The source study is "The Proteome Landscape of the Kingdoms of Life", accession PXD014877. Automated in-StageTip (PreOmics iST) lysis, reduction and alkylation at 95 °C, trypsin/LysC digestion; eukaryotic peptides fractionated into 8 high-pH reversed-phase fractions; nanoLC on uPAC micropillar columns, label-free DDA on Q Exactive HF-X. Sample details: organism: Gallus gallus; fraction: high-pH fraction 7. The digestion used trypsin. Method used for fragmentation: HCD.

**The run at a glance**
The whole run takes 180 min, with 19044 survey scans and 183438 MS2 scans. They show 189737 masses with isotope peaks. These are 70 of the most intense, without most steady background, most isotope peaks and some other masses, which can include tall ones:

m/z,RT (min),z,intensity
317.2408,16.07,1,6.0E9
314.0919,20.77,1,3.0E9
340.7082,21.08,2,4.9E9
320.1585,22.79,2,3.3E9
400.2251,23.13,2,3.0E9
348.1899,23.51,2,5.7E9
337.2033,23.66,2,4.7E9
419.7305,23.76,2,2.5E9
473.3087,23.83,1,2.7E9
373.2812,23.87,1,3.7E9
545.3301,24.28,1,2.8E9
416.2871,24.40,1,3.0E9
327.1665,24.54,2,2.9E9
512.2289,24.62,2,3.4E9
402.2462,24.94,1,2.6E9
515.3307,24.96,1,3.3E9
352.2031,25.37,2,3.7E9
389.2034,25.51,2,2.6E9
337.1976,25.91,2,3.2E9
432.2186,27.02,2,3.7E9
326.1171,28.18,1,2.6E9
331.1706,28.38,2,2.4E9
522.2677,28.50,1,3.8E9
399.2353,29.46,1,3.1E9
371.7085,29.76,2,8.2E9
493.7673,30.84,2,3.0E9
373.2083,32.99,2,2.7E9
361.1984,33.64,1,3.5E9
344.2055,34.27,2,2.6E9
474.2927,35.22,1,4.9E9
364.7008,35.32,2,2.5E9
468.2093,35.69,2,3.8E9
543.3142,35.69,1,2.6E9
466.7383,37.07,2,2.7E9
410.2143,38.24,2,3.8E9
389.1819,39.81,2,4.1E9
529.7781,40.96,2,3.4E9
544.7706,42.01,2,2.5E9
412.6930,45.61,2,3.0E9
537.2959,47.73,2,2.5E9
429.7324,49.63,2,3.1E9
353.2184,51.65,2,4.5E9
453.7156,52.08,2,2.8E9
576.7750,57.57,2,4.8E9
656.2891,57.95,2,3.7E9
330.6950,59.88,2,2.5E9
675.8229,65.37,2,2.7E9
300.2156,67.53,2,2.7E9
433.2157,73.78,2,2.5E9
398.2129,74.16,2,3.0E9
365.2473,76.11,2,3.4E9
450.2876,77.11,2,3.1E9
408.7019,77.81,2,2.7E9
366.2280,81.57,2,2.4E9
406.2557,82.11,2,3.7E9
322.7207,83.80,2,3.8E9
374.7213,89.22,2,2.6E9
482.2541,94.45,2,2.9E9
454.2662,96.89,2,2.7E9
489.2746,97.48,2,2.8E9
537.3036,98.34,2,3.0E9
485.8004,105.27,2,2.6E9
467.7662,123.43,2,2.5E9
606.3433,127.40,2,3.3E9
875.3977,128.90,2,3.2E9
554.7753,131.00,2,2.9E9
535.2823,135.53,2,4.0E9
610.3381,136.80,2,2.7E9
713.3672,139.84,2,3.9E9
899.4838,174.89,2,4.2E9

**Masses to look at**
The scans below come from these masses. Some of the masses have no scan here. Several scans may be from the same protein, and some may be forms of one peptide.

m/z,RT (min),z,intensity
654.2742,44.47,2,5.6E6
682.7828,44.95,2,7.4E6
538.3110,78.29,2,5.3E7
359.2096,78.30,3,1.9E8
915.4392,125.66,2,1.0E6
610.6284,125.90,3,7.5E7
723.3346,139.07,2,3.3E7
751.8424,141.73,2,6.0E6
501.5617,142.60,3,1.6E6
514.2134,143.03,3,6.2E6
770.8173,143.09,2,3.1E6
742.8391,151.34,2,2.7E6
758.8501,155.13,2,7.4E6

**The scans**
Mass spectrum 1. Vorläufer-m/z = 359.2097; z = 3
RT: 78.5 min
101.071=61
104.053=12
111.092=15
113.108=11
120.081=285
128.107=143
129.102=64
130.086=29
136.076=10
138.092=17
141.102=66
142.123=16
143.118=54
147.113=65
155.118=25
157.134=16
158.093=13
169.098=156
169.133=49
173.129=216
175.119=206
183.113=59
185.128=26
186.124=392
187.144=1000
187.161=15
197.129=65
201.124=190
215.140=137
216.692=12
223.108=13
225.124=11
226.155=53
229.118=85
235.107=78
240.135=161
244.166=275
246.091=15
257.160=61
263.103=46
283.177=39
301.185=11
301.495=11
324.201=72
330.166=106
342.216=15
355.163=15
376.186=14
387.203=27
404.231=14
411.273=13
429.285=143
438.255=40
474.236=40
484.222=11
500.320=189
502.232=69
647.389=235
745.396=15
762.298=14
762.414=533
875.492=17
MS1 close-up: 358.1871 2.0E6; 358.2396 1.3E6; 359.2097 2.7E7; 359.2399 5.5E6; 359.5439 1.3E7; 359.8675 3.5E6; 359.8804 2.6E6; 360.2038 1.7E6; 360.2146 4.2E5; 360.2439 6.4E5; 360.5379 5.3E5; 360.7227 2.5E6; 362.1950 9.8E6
Possible identities:
1) VTLDFAK[+57.0215]PK, 75%
2) something else, 25%
Fragment matches:
120.081 → imm F
129.102 → y1-H2O
130.086 → y1-NH3
147.113 → y1
173.129 → a2
183.113 → b2-H2O
187.144 → internal-TL-CO
197.129 → internal-TL-H2O
201.124 → b2
215.140 → internal-TL
226.155 → y2-H2O
229.118 → internal-LD
235.107 → internal-DF-CO
244.166 → y2
257.160 → internal-AK[+57.0215]
263.103 → internal-DF
283.177 → internal-K[+57.0215]P
324.201 → y5²⁺
330.166 → internal-TLD
376.186 → internal-LDF
404.231 → internal-FAK[+57.0215]
411.273 → y3-H2O
429.285 → y3
438.255 → y7²⁺
500.320 → y4
647.389 → y5
745.396 → y6-NH3
762.414 → y6
875.492 → y7

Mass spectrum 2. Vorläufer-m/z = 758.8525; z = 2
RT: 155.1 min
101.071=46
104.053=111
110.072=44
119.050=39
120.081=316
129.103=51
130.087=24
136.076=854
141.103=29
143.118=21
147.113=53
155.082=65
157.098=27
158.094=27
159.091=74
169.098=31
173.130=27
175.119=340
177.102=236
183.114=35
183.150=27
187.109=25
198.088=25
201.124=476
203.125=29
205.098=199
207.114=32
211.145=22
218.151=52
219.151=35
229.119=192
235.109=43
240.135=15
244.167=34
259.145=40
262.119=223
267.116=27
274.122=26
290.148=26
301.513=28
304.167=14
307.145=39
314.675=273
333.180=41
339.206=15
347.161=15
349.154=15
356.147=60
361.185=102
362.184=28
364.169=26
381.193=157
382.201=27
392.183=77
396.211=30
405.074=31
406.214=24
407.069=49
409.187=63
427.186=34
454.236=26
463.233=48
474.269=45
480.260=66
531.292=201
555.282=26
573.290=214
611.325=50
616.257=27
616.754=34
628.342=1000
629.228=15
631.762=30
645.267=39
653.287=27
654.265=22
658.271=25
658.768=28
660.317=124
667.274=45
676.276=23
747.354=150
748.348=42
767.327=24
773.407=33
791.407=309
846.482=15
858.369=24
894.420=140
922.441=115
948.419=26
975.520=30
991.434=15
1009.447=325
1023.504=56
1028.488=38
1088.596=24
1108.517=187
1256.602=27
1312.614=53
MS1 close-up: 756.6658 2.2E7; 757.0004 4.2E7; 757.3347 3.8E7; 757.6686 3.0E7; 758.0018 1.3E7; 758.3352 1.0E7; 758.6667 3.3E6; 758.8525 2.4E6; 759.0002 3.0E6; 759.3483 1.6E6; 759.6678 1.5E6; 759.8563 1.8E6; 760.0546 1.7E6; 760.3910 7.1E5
Possible identities:
1) GFGFVDFSSPE[+14.0157]DAK, 85%
2) something else, 15%
Fragment matches:
120.081 → imm F
129.103 → y1-H2O
130.087 → y1-NH3
147.113 → y1
177.102 → a2
201.124 → y2-NH3
205.098 → b2
218.151 → y2
262.119 → b3
304.167 → internal-GFV
333.180 → y3
356.147 → internal-PE[+14.0157]D
381.193 → a4
409.187 → b4
427.186 → internal-PE[+14.0157]DA
555.282 → y5-H2O
573.290 → y5
660.317 → y6
747.354 → y7
894.420 → y8
991.434 → y9-H2O
1009.447 → y9
1108.517 → y10
1312.614 → y12

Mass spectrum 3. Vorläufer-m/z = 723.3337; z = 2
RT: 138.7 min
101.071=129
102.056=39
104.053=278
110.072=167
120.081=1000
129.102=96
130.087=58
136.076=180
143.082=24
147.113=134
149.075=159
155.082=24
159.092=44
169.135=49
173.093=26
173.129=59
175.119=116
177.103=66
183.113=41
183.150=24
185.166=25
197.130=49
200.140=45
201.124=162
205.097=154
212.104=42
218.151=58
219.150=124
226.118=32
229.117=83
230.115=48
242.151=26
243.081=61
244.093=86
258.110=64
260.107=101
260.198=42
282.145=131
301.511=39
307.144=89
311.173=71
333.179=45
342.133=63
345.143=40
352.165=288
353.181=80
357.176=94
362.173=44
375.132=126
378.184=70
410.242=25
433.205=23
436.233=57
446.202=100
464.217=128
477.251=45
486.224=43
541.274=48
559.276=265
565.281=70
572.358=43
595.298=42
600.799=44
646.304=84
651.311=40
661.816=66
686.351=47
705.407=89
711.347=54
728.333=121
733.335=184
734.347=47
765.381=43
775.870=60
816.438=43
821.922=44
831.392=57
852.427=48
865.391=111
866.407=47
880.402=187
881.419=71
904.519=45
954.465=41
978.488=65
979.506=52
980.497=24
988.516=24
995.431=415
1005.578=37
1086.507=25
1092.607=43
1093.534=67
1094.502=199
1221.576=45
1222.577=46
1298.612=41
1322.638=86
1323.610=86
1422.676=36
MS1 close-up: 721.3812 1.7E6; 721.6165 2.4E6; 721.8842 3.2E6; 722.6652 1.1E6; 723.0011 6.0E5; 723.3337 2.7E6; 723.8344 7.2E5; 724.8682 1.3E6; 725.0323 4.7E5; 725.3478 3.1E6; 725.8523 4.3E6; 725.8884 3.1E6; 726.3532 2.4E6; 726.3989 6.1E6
Compared with scan 2, this peptide measures about 71.04 Da lighter. Recurring here: scan 2's y1, y2 and y3.
Possible identities:
1) FGFVDFSSPEDAK, 99%
Fragment matches:
102.056 → imm E
120.081 → imm F
129.102 → y1-H2O
130.087 → y1-NH3
147.113 → y1
177.103 → a2
200.140 → y2-H2O
201.124 → y2-NH3
205.097 → b2
218.151 → y2
333.179 → y3
352.165 → b3
362.173 → internal-FVD
559.276 → y5
646.304 → y6
733.335 → y7
880.402 → y8
995.431 → y9
1094.502 → y10

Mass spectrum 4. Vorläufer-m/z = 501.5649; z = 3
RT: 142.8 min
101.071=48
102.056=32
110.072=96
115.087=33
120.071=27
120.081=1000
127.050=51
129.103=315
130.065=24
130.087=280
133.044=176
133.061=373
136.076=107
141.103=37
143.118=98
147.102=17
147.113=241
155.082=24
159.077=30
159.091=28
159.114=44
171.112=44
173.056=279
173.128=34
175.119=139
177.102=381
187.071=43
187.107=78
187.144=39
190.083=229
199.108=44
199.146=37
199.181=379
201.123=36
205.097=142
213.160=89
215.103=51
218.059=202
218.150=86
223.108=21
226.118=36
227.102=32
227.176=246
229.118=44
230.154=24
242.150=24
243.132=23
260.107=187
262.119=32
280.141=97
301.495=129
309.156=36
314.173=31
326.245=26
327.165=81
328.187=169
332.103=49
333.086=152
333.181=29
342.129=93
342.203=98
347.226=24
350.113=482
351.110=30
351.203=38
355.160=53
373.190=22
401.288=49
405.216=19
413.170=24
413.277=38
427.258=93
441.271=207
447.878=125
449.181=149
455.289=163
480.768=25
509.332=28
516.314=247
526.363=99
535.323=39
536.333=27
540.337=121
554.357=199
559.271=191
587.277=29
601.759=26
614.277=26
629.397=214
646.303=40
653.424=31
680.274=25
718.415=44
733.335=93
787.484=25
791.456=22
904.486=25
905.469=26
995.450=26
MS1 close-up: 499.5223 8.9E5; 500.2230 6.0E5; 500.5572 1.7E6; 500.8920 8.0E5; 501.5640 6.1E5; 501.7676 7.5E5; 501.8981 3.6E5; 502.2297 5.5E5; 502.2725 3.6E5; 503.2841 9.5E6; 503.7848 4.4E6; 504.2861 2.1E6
Relative to scan 2, this peptide measures about 14.02 Da lighter. The peaks in common include that scan's b2, b3, y1, y2 and y3. Shifted by that mass: that scan's y5 to 559.271, y6 to 646.303, y7 to 733.335, y9 to 995.450.
Possible identities:
1) GFGFVDFSSPEDAK, 99%
Fragment matches:
102.056 → imm E
120.081 → imm F
129.103 → y1-H2O
130.087 → y1-NH3
147.113 → y1
177.102 → a2
201.123 → y2-NH3
205.097 → b2
218.150 → y2
262.119 → b3
280.141 → y5²⁺
333.181 → y3
342.129 → internal-PED
413.170 → internal-PEDA
559.271 → y5
646.303 → y6
733.335 → y7
995.450 → y9

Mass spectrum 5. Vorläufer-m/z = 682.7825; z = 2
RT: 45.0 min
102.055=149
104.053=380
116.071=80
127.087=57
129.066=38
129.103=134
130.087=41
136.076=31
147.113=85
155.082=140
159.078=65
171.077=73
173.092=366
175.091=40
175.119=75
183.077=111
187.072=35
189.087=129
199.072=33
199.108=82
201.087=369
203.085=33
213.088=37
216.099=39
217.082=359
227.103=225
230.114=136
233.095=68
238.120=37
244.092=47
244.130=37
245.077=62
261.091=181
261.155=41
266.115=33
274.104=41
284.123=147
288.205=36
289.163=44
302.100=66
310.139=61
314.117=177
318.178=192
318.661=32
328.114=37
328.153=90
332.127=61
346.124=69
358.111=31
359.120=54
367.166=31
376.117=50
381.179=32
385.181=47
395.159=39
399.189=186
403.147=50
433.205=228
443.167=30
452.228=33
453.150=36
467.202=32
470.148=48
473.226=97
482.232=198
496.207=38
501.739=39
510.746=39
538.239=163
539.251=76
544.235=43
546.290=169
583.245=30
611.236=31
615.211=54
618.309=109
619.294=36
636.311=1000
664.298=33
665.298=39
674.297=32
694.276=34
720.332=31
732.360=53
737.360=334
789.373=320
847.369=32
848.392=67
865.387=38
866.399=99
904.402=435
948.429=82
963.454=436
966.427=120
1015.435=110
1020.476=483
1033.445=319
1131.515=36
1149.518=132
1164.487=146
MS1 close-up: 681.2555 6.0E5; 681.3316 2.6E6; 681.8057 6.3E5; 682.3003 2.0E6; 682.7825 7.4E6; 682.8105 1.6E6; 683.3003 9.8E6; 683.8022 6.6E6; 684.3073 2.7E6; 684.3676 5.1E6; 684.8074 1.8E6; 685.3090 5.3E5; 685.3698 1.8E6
Possible identities:
1) EAMEDGE[+57.0215]IDGNK, 90%
Fragment matches:
102.055 → a1
104.053 → imm M
129.103 → y1-H2O
130.087 → y1-NH3
147.113 → y1
173.092 → a2
183.077 → b2-H2O
201.087 → b2
244.130 → y2-NH3
261.155 → y2
302.100 → internal-EDG
314.117 → b3-H2O
318.178 → y3
332.127 → b3
359.120 → internal-DGE[+57.0215]
376.117 → internal-MED
433.205 → y4
546.290 → y5
615.211 → b6-H2O
732.360 → y6
789.373 → y7
904.402 → y8
1015.435 → y9-H2O
1033.445 → y9
1164.487 → y10

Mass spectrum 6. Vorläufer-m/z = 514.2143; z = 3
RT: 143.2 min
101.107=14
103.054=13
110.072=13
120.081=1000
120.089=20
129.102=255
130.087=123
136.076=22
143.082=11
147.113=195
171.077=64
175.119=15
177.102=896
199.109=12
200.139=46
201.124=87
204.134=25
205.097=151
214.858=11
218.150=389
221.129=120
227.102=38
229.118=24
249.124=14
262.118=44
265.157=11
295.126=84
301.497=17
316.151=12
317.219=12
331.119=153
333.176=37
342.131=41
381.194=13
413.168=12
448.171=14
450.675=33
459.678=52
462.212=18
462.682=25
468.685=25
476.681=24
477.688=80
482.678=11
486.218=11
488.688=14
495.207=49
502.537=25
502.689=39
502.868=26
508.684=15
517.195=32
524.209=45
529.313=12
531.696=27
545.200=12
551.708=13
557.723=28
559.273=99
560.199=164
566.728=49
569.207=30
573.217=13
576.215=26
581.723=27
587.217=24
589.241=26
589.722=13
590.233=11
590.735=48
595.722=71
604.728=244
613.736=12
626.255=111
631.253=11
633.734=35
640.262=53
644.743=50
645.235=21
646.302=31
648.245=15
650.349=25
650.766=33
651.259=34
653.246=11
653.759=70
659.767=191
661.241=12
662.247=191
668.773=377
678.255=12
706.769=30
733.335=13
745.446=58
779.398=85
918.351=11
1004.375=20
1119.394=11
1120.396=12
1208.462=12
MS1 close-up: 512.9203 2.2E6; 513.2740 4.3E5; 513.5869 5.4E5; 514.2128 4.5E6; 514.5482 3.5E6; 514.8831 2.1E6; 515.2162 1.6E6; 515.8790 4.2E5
Possible identities: none found

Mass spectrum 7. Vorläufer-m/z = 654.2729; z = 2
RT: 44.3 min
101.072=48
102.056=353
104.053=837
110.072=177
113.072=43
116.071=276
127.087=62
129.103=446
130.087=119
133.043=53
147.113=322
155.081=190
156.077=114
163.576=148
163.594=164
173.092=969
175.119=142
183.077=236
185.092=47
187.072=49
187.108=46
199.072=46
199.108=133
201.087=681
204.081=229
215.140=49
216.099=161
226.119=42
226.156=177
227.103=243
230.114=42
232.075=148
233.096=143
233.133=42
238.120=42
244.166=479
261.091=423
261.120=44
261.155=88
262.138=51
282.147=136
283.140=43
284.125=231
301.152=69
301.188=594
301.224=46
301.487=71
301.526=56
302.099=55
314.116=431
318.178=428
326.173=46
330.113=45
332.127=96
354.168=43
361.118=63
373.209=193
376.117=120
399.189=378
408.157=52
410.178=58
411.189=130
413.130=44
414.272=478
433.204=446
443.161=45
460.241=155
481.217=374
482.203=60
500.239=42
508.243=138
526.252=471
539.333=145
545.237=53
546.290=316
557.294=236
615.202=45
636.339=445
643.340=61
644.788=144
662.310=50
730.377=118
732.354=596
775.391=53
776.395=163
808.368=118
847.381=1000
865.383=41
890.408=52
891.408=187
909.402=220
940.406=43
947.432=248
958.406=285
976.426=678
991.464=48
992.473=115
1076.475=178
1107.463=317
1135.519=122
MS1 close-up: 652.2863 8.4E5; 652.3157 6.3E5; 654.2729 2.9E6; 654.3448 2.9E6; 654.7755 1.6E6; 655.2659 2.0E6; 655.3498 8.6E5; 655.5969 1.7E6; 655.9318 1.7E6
Compared with scan 5, this peptide measures about 57.02 Da lighter. Shared peaks include that scan's b2, b3, y1, y2, y3, y4 and y5. Moved by the same mass: that scan's y7 to 732.354, y8 to 847.381, y9 to 976.426, y10 to 1107.463.
Possible identities:
1) EAMEDGEIDGNK, 99%
Fragment matches:
102.056 → a1
104.053 → imm M
129.103 → y1-H2O
130.087 → y1-NH3
147.113 → y1
173.092 → a2
183.077 → b2-H2O
187.072 → internal-GE
201.087 → b2
233.096 → internal-ME-CO
261.091 → internal-ME
261.155 → y2
301.152 → y3-NH3
302.099 → internal-EDG
314.116 → b3-H2O
318.178 → y3
332.127 → b3
376.117 → internal-MED
433.204 → y4
443.161 → b4-H2O
545.237 → y10-H2O²⁺
546.290 → y5
732.354 → y7
847.381 → y8
958.406 → y9-H2O
976.426 → y9
1107.463 → y10

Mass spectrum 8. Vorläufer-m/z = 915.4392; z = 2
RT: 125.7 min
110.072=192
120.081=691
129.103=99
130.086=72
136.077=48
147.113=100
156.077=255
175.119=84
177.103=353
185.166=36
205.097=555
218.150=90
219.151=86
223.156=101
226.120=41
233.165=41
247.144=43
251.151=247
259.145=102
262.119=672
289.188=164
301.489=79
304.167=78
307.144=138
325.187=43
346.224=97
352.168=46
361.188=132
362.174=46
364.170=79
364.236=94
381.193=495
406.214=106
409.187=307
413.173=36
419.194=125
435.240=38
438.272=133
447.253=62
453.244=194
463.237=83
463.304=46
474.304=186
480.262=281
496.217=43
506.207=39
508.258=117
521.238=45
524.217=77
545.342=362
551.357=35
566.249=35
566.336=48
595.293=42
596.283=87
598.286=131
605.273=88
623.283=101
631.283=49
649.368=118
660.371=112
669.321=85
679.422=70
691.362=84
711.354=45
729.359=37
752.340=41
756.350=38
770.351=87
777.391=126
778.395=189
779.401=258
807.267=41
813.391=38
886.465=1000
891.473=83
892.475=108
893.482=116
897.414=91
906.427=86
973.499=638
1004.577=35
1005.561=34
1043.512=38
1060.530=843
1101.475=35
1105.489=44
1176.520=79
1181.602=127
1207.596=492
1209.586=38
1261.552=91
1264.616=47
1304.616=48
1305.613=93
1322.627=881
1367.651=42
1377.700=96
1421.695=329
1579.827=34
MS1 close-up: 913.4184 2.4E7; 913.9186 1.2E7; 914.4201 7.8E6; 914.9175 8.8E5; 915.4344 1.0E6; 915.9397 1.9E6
Against scan 4, the neutral mass is about 327.19 Da heavier. Shared peaks include scan 4's b2, b3, y1 and y2. Moved by the same mass: scan 4's y3 to 660.371 (y6 here), y5 to 886.465 (y8 here), y6 to 973.499 (y9 here), y7 to 1060.530 (y10 here), y9 to 1322.627 (y12 here).
Possible identities:
1) GFGFVDFSSPEDAK[+57.0215]AAK, 90%
Fragment matches:
120.081 → imm F
129.103 → y1-H2O
130.086 → y1-NH3
147.113 → y1
177.103 → a2
205.097 → b2
218.150 → y2
219.151 → internal-FV-CO
247.144 → internal-FV
262.119 → b3
289.188 → y3
304.167 → internal-GFV
352.168 → internal-FGF
362.174 → internal-FVD
381.193 → a4
409.187 → b4
419.194 → internal-GFVD
474.304 → y4
480.262 → a5
508.258 → b5
545.342 → y5
595.293 → y11-H2O²⁺
598.286 → internal-PEDAK[+57.0215]
605.273 → b6-H2O
623.283 → b6
660.371 → y6
669.321 → internal-PEDAK[+57.0215]A
711.354 → y13²⁺
752.340 → b7-H2O
770.351 → b7
813.391 → y15²⁺
886.465 → y8
973.499 → y9
1043.512 → y10-NH3
1060.530 → y10
1207.596 → y11
1304.616 → y12-H2O
1322.627 → y12
1421.695 → y13

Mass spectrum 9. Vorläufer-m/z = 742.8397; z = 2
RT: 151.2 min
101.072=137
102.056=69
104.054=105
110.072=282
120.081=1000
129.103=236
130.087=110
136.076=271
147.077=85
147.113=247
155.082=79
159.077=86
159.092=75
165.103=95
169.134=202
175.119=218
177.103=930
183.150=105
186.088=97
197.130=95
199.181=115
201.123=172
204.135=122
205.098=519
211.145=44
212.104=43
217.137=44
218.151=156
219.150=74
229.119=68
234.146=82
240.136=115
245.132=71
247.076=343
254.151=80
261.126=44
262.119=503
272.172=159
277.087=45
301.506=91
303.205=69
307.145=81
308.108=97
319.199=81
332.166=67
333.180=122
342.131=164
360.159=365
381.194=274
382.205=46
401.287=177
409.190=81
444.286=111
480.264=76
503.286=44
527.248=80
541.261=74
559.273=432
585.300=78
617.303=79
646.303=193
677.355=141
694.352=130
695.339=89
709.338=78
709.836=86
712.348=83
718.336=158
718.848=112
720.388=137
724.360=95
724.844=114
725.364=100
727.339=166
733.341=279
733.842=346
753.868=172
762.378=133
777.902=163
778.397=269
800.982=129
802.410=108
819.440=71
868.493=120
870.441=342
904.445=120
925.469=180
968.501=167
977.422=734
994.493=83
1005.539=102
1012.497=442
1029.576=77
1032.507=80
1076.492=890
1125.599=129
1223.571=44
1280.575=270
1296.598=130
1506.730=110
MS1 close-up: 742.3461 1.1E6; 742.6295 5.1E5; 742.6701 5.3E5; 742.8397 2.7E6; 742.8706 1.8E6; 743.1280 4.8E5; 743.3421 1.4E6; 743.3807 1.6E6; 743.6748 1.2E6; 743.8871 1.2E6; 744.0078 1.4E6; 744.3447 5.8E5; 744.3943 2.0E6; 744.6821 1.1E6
Against scan 4, this peptide measures about 18.01 Da lighter. The peaks in common include that scan's b2, b3, y1, y2, y3, y5, y6 and y7. Moved by the same mass: scan 4's y9 to 977.422.
Possible identities:
1) GFGFVD[-18.0106]FSSPEDAK, 85%
2) something else, 15%
Fragment matches:
102.056 → imm E
120.081 → imm F
129.103 → y1-H2O
130.087 → y1-NH3
147.113 → y1
177.103 → a2
201.123 → y2-NH3
205.098 → b2
218.151 → y2
262.119 → b3
333.180 → y3
342.131 → internal-PED
381.194 → a4
409.190 → b4
541.261 → y5-H2O
559.273 → y5
646.303 → y6
733.341 → y7
733.842 → prec-H2O²⁺
977.422 → y9
1076.492 → y10
1223.571 → y11
1280.575 → y12

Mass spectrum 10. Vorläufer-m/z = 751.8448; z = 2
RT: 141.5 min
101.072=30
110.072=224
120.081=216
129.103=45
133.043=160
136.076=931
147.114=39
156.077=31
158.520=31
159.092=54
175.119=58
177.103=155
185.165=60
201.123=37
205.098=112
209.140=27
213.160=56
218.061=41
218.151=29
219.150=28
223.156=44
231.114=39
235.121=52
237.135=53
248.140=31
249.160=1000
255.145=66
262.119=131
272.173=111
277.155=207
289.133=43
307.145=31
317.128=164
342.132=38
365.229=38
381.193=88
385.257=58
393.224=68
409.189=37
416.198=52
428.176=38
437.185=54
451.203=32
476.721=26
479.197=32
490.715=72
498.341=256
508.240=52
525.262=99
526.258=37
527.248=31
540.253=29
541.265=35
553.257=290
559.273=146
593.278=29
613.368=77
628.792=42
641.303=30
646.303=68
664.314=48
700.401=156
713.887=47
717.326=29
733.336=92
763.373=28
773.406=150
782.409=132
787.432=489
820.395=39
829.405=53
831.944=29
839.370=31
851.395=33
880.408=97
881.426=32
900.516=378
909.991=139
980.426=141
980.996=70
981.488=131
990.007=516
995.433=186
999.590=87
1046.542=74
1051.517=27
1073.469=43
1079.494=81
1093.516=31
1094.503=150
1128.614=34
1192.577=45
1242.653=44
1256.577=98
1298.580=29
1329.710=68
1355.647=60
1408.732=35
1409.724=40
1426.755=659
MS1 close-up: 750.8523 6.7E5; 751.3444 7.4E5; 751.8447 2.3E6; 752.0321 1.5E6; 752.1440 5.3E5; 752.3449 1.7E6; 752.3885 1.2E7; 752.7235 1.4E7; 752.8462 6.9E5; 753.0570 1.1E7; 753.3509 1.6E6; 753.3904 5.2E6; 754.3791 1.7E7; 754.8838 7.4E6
The same neutral mass as scan 4, in a different charge state. The peaks in common include that scan's b2, b3, y1, y2, y5, y6, y7 and y9.
Possible identities:
1) GFGFVDFSSPEDAK, 90%
Fragment matches:
120.081 → imm F
129.103 → y1-H2O
147.114 → y1
177.103 → a2
201.123 → y2-NH3
205.098 → b2
218.151 → y2
262.119 → b3
381.193 → a4
409.189 → b4
541.265 → y5-H2O
559.273 → y5
646.303 → y6
733.336 → y7
839.370 → b8-H2O
880.408 → y8
995.433 → y9
1094.503 → y10
1298.580 → y12
Apparently also in the isolation window: YIC[+57.0215]GVVHPSNEVLSSDILPR [z=3] - y1 175.119, y2 272.173, b2 277.155, y3 385.257, b3 437.185, y4 498.341, b5 593.278, y5 613.368, y6 700.401, y7 787.432, b7 829.405, y8 900.516, y9 999.590, b11 1256.577, y12 1329.710, b12 1355.647, y13 1426.755

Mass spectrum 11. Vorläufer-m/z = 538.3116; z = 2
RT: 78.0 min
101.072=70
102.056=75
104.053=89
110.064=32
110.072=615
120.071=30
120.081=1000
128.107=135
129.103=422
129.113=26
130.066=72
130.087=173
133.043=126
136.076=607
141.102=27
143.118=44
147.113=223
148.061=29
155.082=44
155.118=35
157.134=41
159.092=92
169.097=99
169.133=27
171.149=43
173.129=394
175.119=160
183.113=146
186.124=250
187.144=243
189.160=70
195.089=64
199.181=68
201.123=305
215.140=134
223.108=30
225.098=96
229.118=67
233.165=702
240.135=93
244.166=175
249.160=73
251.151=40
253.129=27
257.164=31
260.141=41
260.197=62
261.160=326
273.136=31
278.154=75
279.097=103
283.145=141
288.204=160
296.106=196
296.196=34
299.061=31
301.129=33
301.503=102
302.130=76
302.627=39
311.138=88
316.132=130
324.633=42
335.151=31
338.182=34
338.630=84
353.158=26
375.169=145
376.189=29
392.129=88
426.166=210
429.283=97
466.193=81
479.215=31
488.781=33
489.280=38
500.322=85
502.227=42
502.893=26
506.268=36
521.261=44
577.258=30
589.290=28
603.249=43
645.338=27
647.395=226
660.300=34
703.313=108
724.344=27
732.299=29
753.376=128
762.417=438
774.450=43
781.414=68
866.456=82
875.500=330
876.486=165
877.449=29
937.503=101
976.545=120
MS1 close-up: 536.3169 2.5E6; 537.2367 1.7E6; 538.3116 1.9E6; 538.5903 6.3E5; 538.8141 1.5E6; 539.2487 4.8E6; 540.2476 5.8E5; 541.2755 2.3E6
Possible identities:
1) VTLDFAK[+57.0215]PK, 90%
Fragment matches:
120.081 → imm F
129.103 → y1-H2O
130.087 → y1-NH3
147.113 → y1
173.129 → a2
183.113 → b2-H2O
201.123 → b2
244.166 → y2
296.196 → b3-H2O
376.189 → internal-LDF
429.283 → y3
488.781 → y8²⁺
489.280 → y8²⁺+i
500.322 → y4
647.395 → y5
762.417 → y6
875.500 → y7
976.545 → y8

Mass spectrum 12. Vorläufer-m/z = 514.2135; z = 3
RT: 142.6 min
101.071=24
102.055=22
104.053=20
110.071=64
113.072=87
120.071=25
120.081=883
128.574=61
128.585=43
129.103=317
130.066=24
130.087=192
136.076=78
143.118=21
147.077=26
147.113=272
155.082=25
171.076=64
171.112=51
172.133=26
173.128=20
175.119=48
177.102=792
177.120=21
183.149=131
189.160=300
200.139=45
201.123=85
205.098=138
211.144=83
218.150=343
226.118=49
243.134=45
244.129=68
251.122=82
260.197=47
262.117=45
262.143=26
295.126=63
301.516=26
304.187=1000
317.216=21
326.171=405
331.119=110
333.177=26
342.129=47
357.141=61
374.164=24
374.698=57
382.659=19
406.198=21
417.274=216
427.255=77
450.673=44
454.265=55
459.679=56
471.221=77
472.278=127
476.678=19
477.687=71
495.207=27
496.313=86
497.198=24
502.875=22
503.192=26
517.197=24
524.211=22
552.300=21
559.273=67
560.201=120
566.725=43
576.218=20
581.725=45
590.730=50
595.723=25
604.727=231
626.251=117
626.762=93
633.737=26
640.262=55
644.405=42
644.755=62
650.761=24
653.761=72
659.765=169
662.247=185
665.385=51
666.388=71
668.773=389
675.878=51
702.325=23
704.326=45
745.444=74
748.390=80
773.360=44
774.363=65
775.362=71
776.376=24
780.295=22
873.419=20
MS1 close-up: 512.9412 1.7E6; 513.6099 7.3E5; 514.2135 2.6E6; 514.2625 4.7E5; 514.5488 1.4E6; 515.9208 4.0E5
Against scan 10, the neutral mass is about 37.94 Da heavier. Recurring here: scan 10's b2, b3, y1, y2 and y5.
Possible identities:
1) GFGFVDFSSPEDAK plus a calcium ion in place of two protons (+37.947 Da), site not determined, 90%
Fragment matches:
102.055 → imm E
120.081 → imm F
129.103 → y1-H2O
130.087 → y1-NH3
147.113 → y1
177.102 → a2
200.139 → y2-H2O
201.123 → y2-NH3
205.098 → b2
218.150 → y2
262.117 → b3
333.177 → y3
342.129 → internal-PED
495.207 → y13³⁺
517.197 → y9²⁺
559.273 → y5
566.725 → y10²⁺
640.262 → y11²⁺
659.765 → y12-H2O²⁺
668.773 → y12²⁺

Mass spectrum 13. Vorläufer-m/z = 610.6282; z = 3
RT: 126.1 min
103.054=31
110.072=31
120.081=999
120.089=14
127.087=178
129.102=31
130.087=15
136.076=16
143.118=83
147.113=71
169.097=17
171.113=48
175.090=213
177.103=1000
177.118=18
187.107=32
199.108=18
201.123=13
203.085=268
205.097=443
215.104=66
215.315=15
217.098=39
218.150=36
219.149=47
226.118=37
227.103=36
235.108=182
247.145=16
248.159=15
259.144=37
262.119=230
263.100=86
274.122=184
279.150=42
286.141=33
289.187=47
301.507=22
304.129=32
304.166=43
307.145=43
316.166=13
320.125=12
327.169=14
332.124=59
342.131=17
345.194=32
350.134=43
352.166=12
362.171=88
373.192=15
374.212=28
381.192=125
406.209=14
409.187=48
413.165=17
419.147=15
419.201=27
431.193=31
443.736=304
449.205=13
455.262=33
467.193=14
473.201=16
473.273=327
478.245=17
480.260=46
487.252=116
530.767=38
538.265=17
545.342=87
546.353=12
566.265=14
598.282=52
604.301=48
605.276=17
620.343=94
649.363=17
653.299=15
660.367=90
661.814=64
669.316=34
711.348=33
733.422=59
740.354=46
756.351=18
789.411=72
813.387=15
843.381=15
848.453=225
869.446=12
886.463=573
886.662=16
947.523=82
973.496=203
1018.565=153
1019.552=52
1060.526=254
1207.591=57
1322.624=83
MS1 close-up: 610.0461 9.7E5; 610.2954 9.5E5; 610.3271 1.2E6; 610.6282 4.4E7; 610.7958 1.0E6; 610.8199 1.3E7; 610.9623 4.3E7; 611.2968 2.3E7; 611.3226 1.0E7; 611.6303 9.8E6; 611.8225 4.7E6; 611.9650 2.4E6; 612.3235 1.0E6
Same neutral mass as scan 8, at another charge and at about the same time. Recurring here: that scan's y6, y8, y9, y10, y11, y12, y13²⁺ and y15²⁺.
Possible identities:
1) GFGFVDFSSPEDAK[+57.0215]AAK, 75%
2) something else, 25%
Fragment matches:
120.081 → imm F
129.102 → y1-H2O
130.087 → y1-NH3
147.113 → y1
177.103 → a2
187.107 → internal-VD-CO
199.108 → internal-PE-CO
201.123 → y2-NH3
205.097 → b2
215.104 → internal-VD
217.098 → internal-FS-H2O
218.150 → y2
219.149 → internal-FV-CO
227.103 → internal-PE
235.108 → internal-FS
247.145 → internal-FV
262.119 → b3
289.187 → y3
304.166 → internal-GFV
332.124 → internal-DFS-H2O
342.131 → internal-PED
350.134 → internal-DFS
352.166 → internal-FGF
362.171 → internal-FVD
381.192 → a4
409.187 → b4
413.165 → internal-PEDA
443.736 → y8²⁺
449.205 → internal-VDFS
478.245 → y9-H2O²⁺
487.252 → y9²⁺
530.767 → y10²⁺
545.342 → y5
598.282 → internal-PEDAK[+57.0215]
604.301 → y11²⁺
605.276 → b6-H2O
653.299 → y12-NH3²⁺
660.367 → y6
661.814 → y12²⁺
669.316 → internal-PEDAK[+57.0215]A
711.348 → y13²⁺
789.411 → y7
813.387 → y15²⁺
886.463 → y8
973.496 → y9
1060.526 → y10
1207.591 → y11
1322.624 → y12

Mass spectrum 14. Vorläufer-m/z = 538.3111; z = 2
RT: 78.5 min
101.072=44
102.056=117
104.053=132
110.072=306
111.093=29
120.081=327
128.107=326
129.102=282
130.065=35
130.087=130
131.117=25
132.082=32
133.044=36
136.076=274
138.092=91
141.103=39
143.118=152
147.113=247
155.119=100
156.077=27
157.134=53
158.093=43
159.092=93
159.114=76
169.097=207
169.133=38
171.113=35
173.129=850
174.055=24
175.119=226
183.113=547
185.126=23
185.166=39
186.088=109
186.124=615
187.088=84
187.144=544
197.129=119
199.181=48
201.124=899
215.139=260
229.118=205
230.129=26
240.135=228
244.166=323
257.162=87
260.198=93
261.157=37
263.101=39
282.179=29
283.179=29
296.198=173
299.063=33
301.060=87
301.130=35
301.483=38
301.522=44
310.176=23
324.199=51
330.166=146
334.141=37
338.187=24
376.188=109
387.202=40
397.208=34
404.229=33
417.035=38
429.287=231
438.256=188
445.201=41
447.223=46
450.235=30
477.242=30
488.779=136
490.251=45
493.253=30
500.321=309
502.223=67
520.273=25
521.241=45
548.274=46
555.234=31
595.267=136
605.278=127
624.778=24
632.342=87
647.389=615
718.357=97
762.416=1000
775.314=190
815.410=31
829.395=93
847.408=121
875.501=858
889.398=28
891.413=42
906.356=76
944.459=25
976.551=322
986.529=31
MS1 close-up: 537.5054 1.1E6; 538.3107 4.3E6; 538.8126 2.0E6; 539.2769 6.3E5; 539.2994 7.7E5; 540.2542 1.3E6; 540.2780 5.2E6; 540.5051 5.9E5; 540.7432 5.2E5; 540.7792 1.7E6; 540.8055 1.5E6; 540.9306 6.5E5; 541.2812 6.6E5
The same precursor as scan 11. Recurring here: scan 11's y2, y3, y4, y5, y6, y7, y8 and y8²⁺.
Possible identities:
1) VTLDFAK[+57.0215]PK, 90%
Fragment matches:
120.081 → imm F
129.102 → y1-H2O
130.087 → y1-NH3
147.113 → y1
173.129 → a2
183.113 → b2-H2O
187.144 → internal-TL-CO
197.129 → internal-TL-H2O
201.124 → b2
215.139 → internal-TL
229.118 → internal-LD
244.166 → y2
257.162 → internal-AK[+57.0215]
263.101 → internal-DF
283.179 → internal-K[+57.0215]P
296.198 → b3-H2O
324.199 → y5²⁺
330.166 → internal-TLD
334.141 → internal-DFA
376.188 → internal-LDF
404.229 → internal-FAK[+57.0215]
429.287 → y3
438.256 → y7²⁺
447.223 → internal-LDFA
488.779 → y8²⁺
500.321 → y4
647.389 → y5
762.416 → y6
875.501 → y7
976.551 → y8

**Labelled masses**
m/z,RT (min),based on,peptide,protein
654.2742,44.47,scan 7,EAMEDGEIDGNK,NCL
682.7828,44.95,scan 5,EAMEDGE[+57.0215]IDGNK,NCL
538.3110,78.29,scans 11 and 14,VTLDFAK[+57.0215]PK,NCL
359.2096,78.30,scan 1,VTLDFAK[+57.0215]PK (uncertain),"NCL, if the peptide is right"
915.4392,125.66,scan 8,GFGFVDFSSPEDAK[+57.0215]AAK,NCL
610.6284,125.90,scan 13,GFGFVDFSSPEDAK[+57.0215]AAK (uncertain),"NCL, if the peptide is right"
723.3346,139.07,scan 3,FGFVDFSSPEDAK,NCL
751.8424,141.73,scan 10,GFGFVDFSSPEDAK,NCL
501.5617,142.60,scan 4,GFGFVDFSSPEDAK,NCL
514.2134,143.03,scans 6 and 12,"GFGFVDFSSPEDAK plus a calcium ion in place of two protons (+37.947 Da), site not determined",NCL
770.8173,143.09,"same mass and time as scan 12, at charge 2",GFGFVDFSSPEDAK with a calcium ion in place of two protons (+37.947 Da) (unlocalised),NCL
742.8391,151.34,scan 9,GFGFVD[-18.0106]FSSPEDAK,NCL
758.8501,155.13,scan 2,GFGFVDFSSPE[+14.0157]DAK,NCL

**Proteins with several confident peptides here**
- Scans 2, 3, 4, 5, 7, 8, 9, 10, 11, 12 and 14: 5 peptides of Nucleolin (NCL, P15771). These scans cover residues 592-629 of its 694 residues. Scans 1 and 13 may belong here too.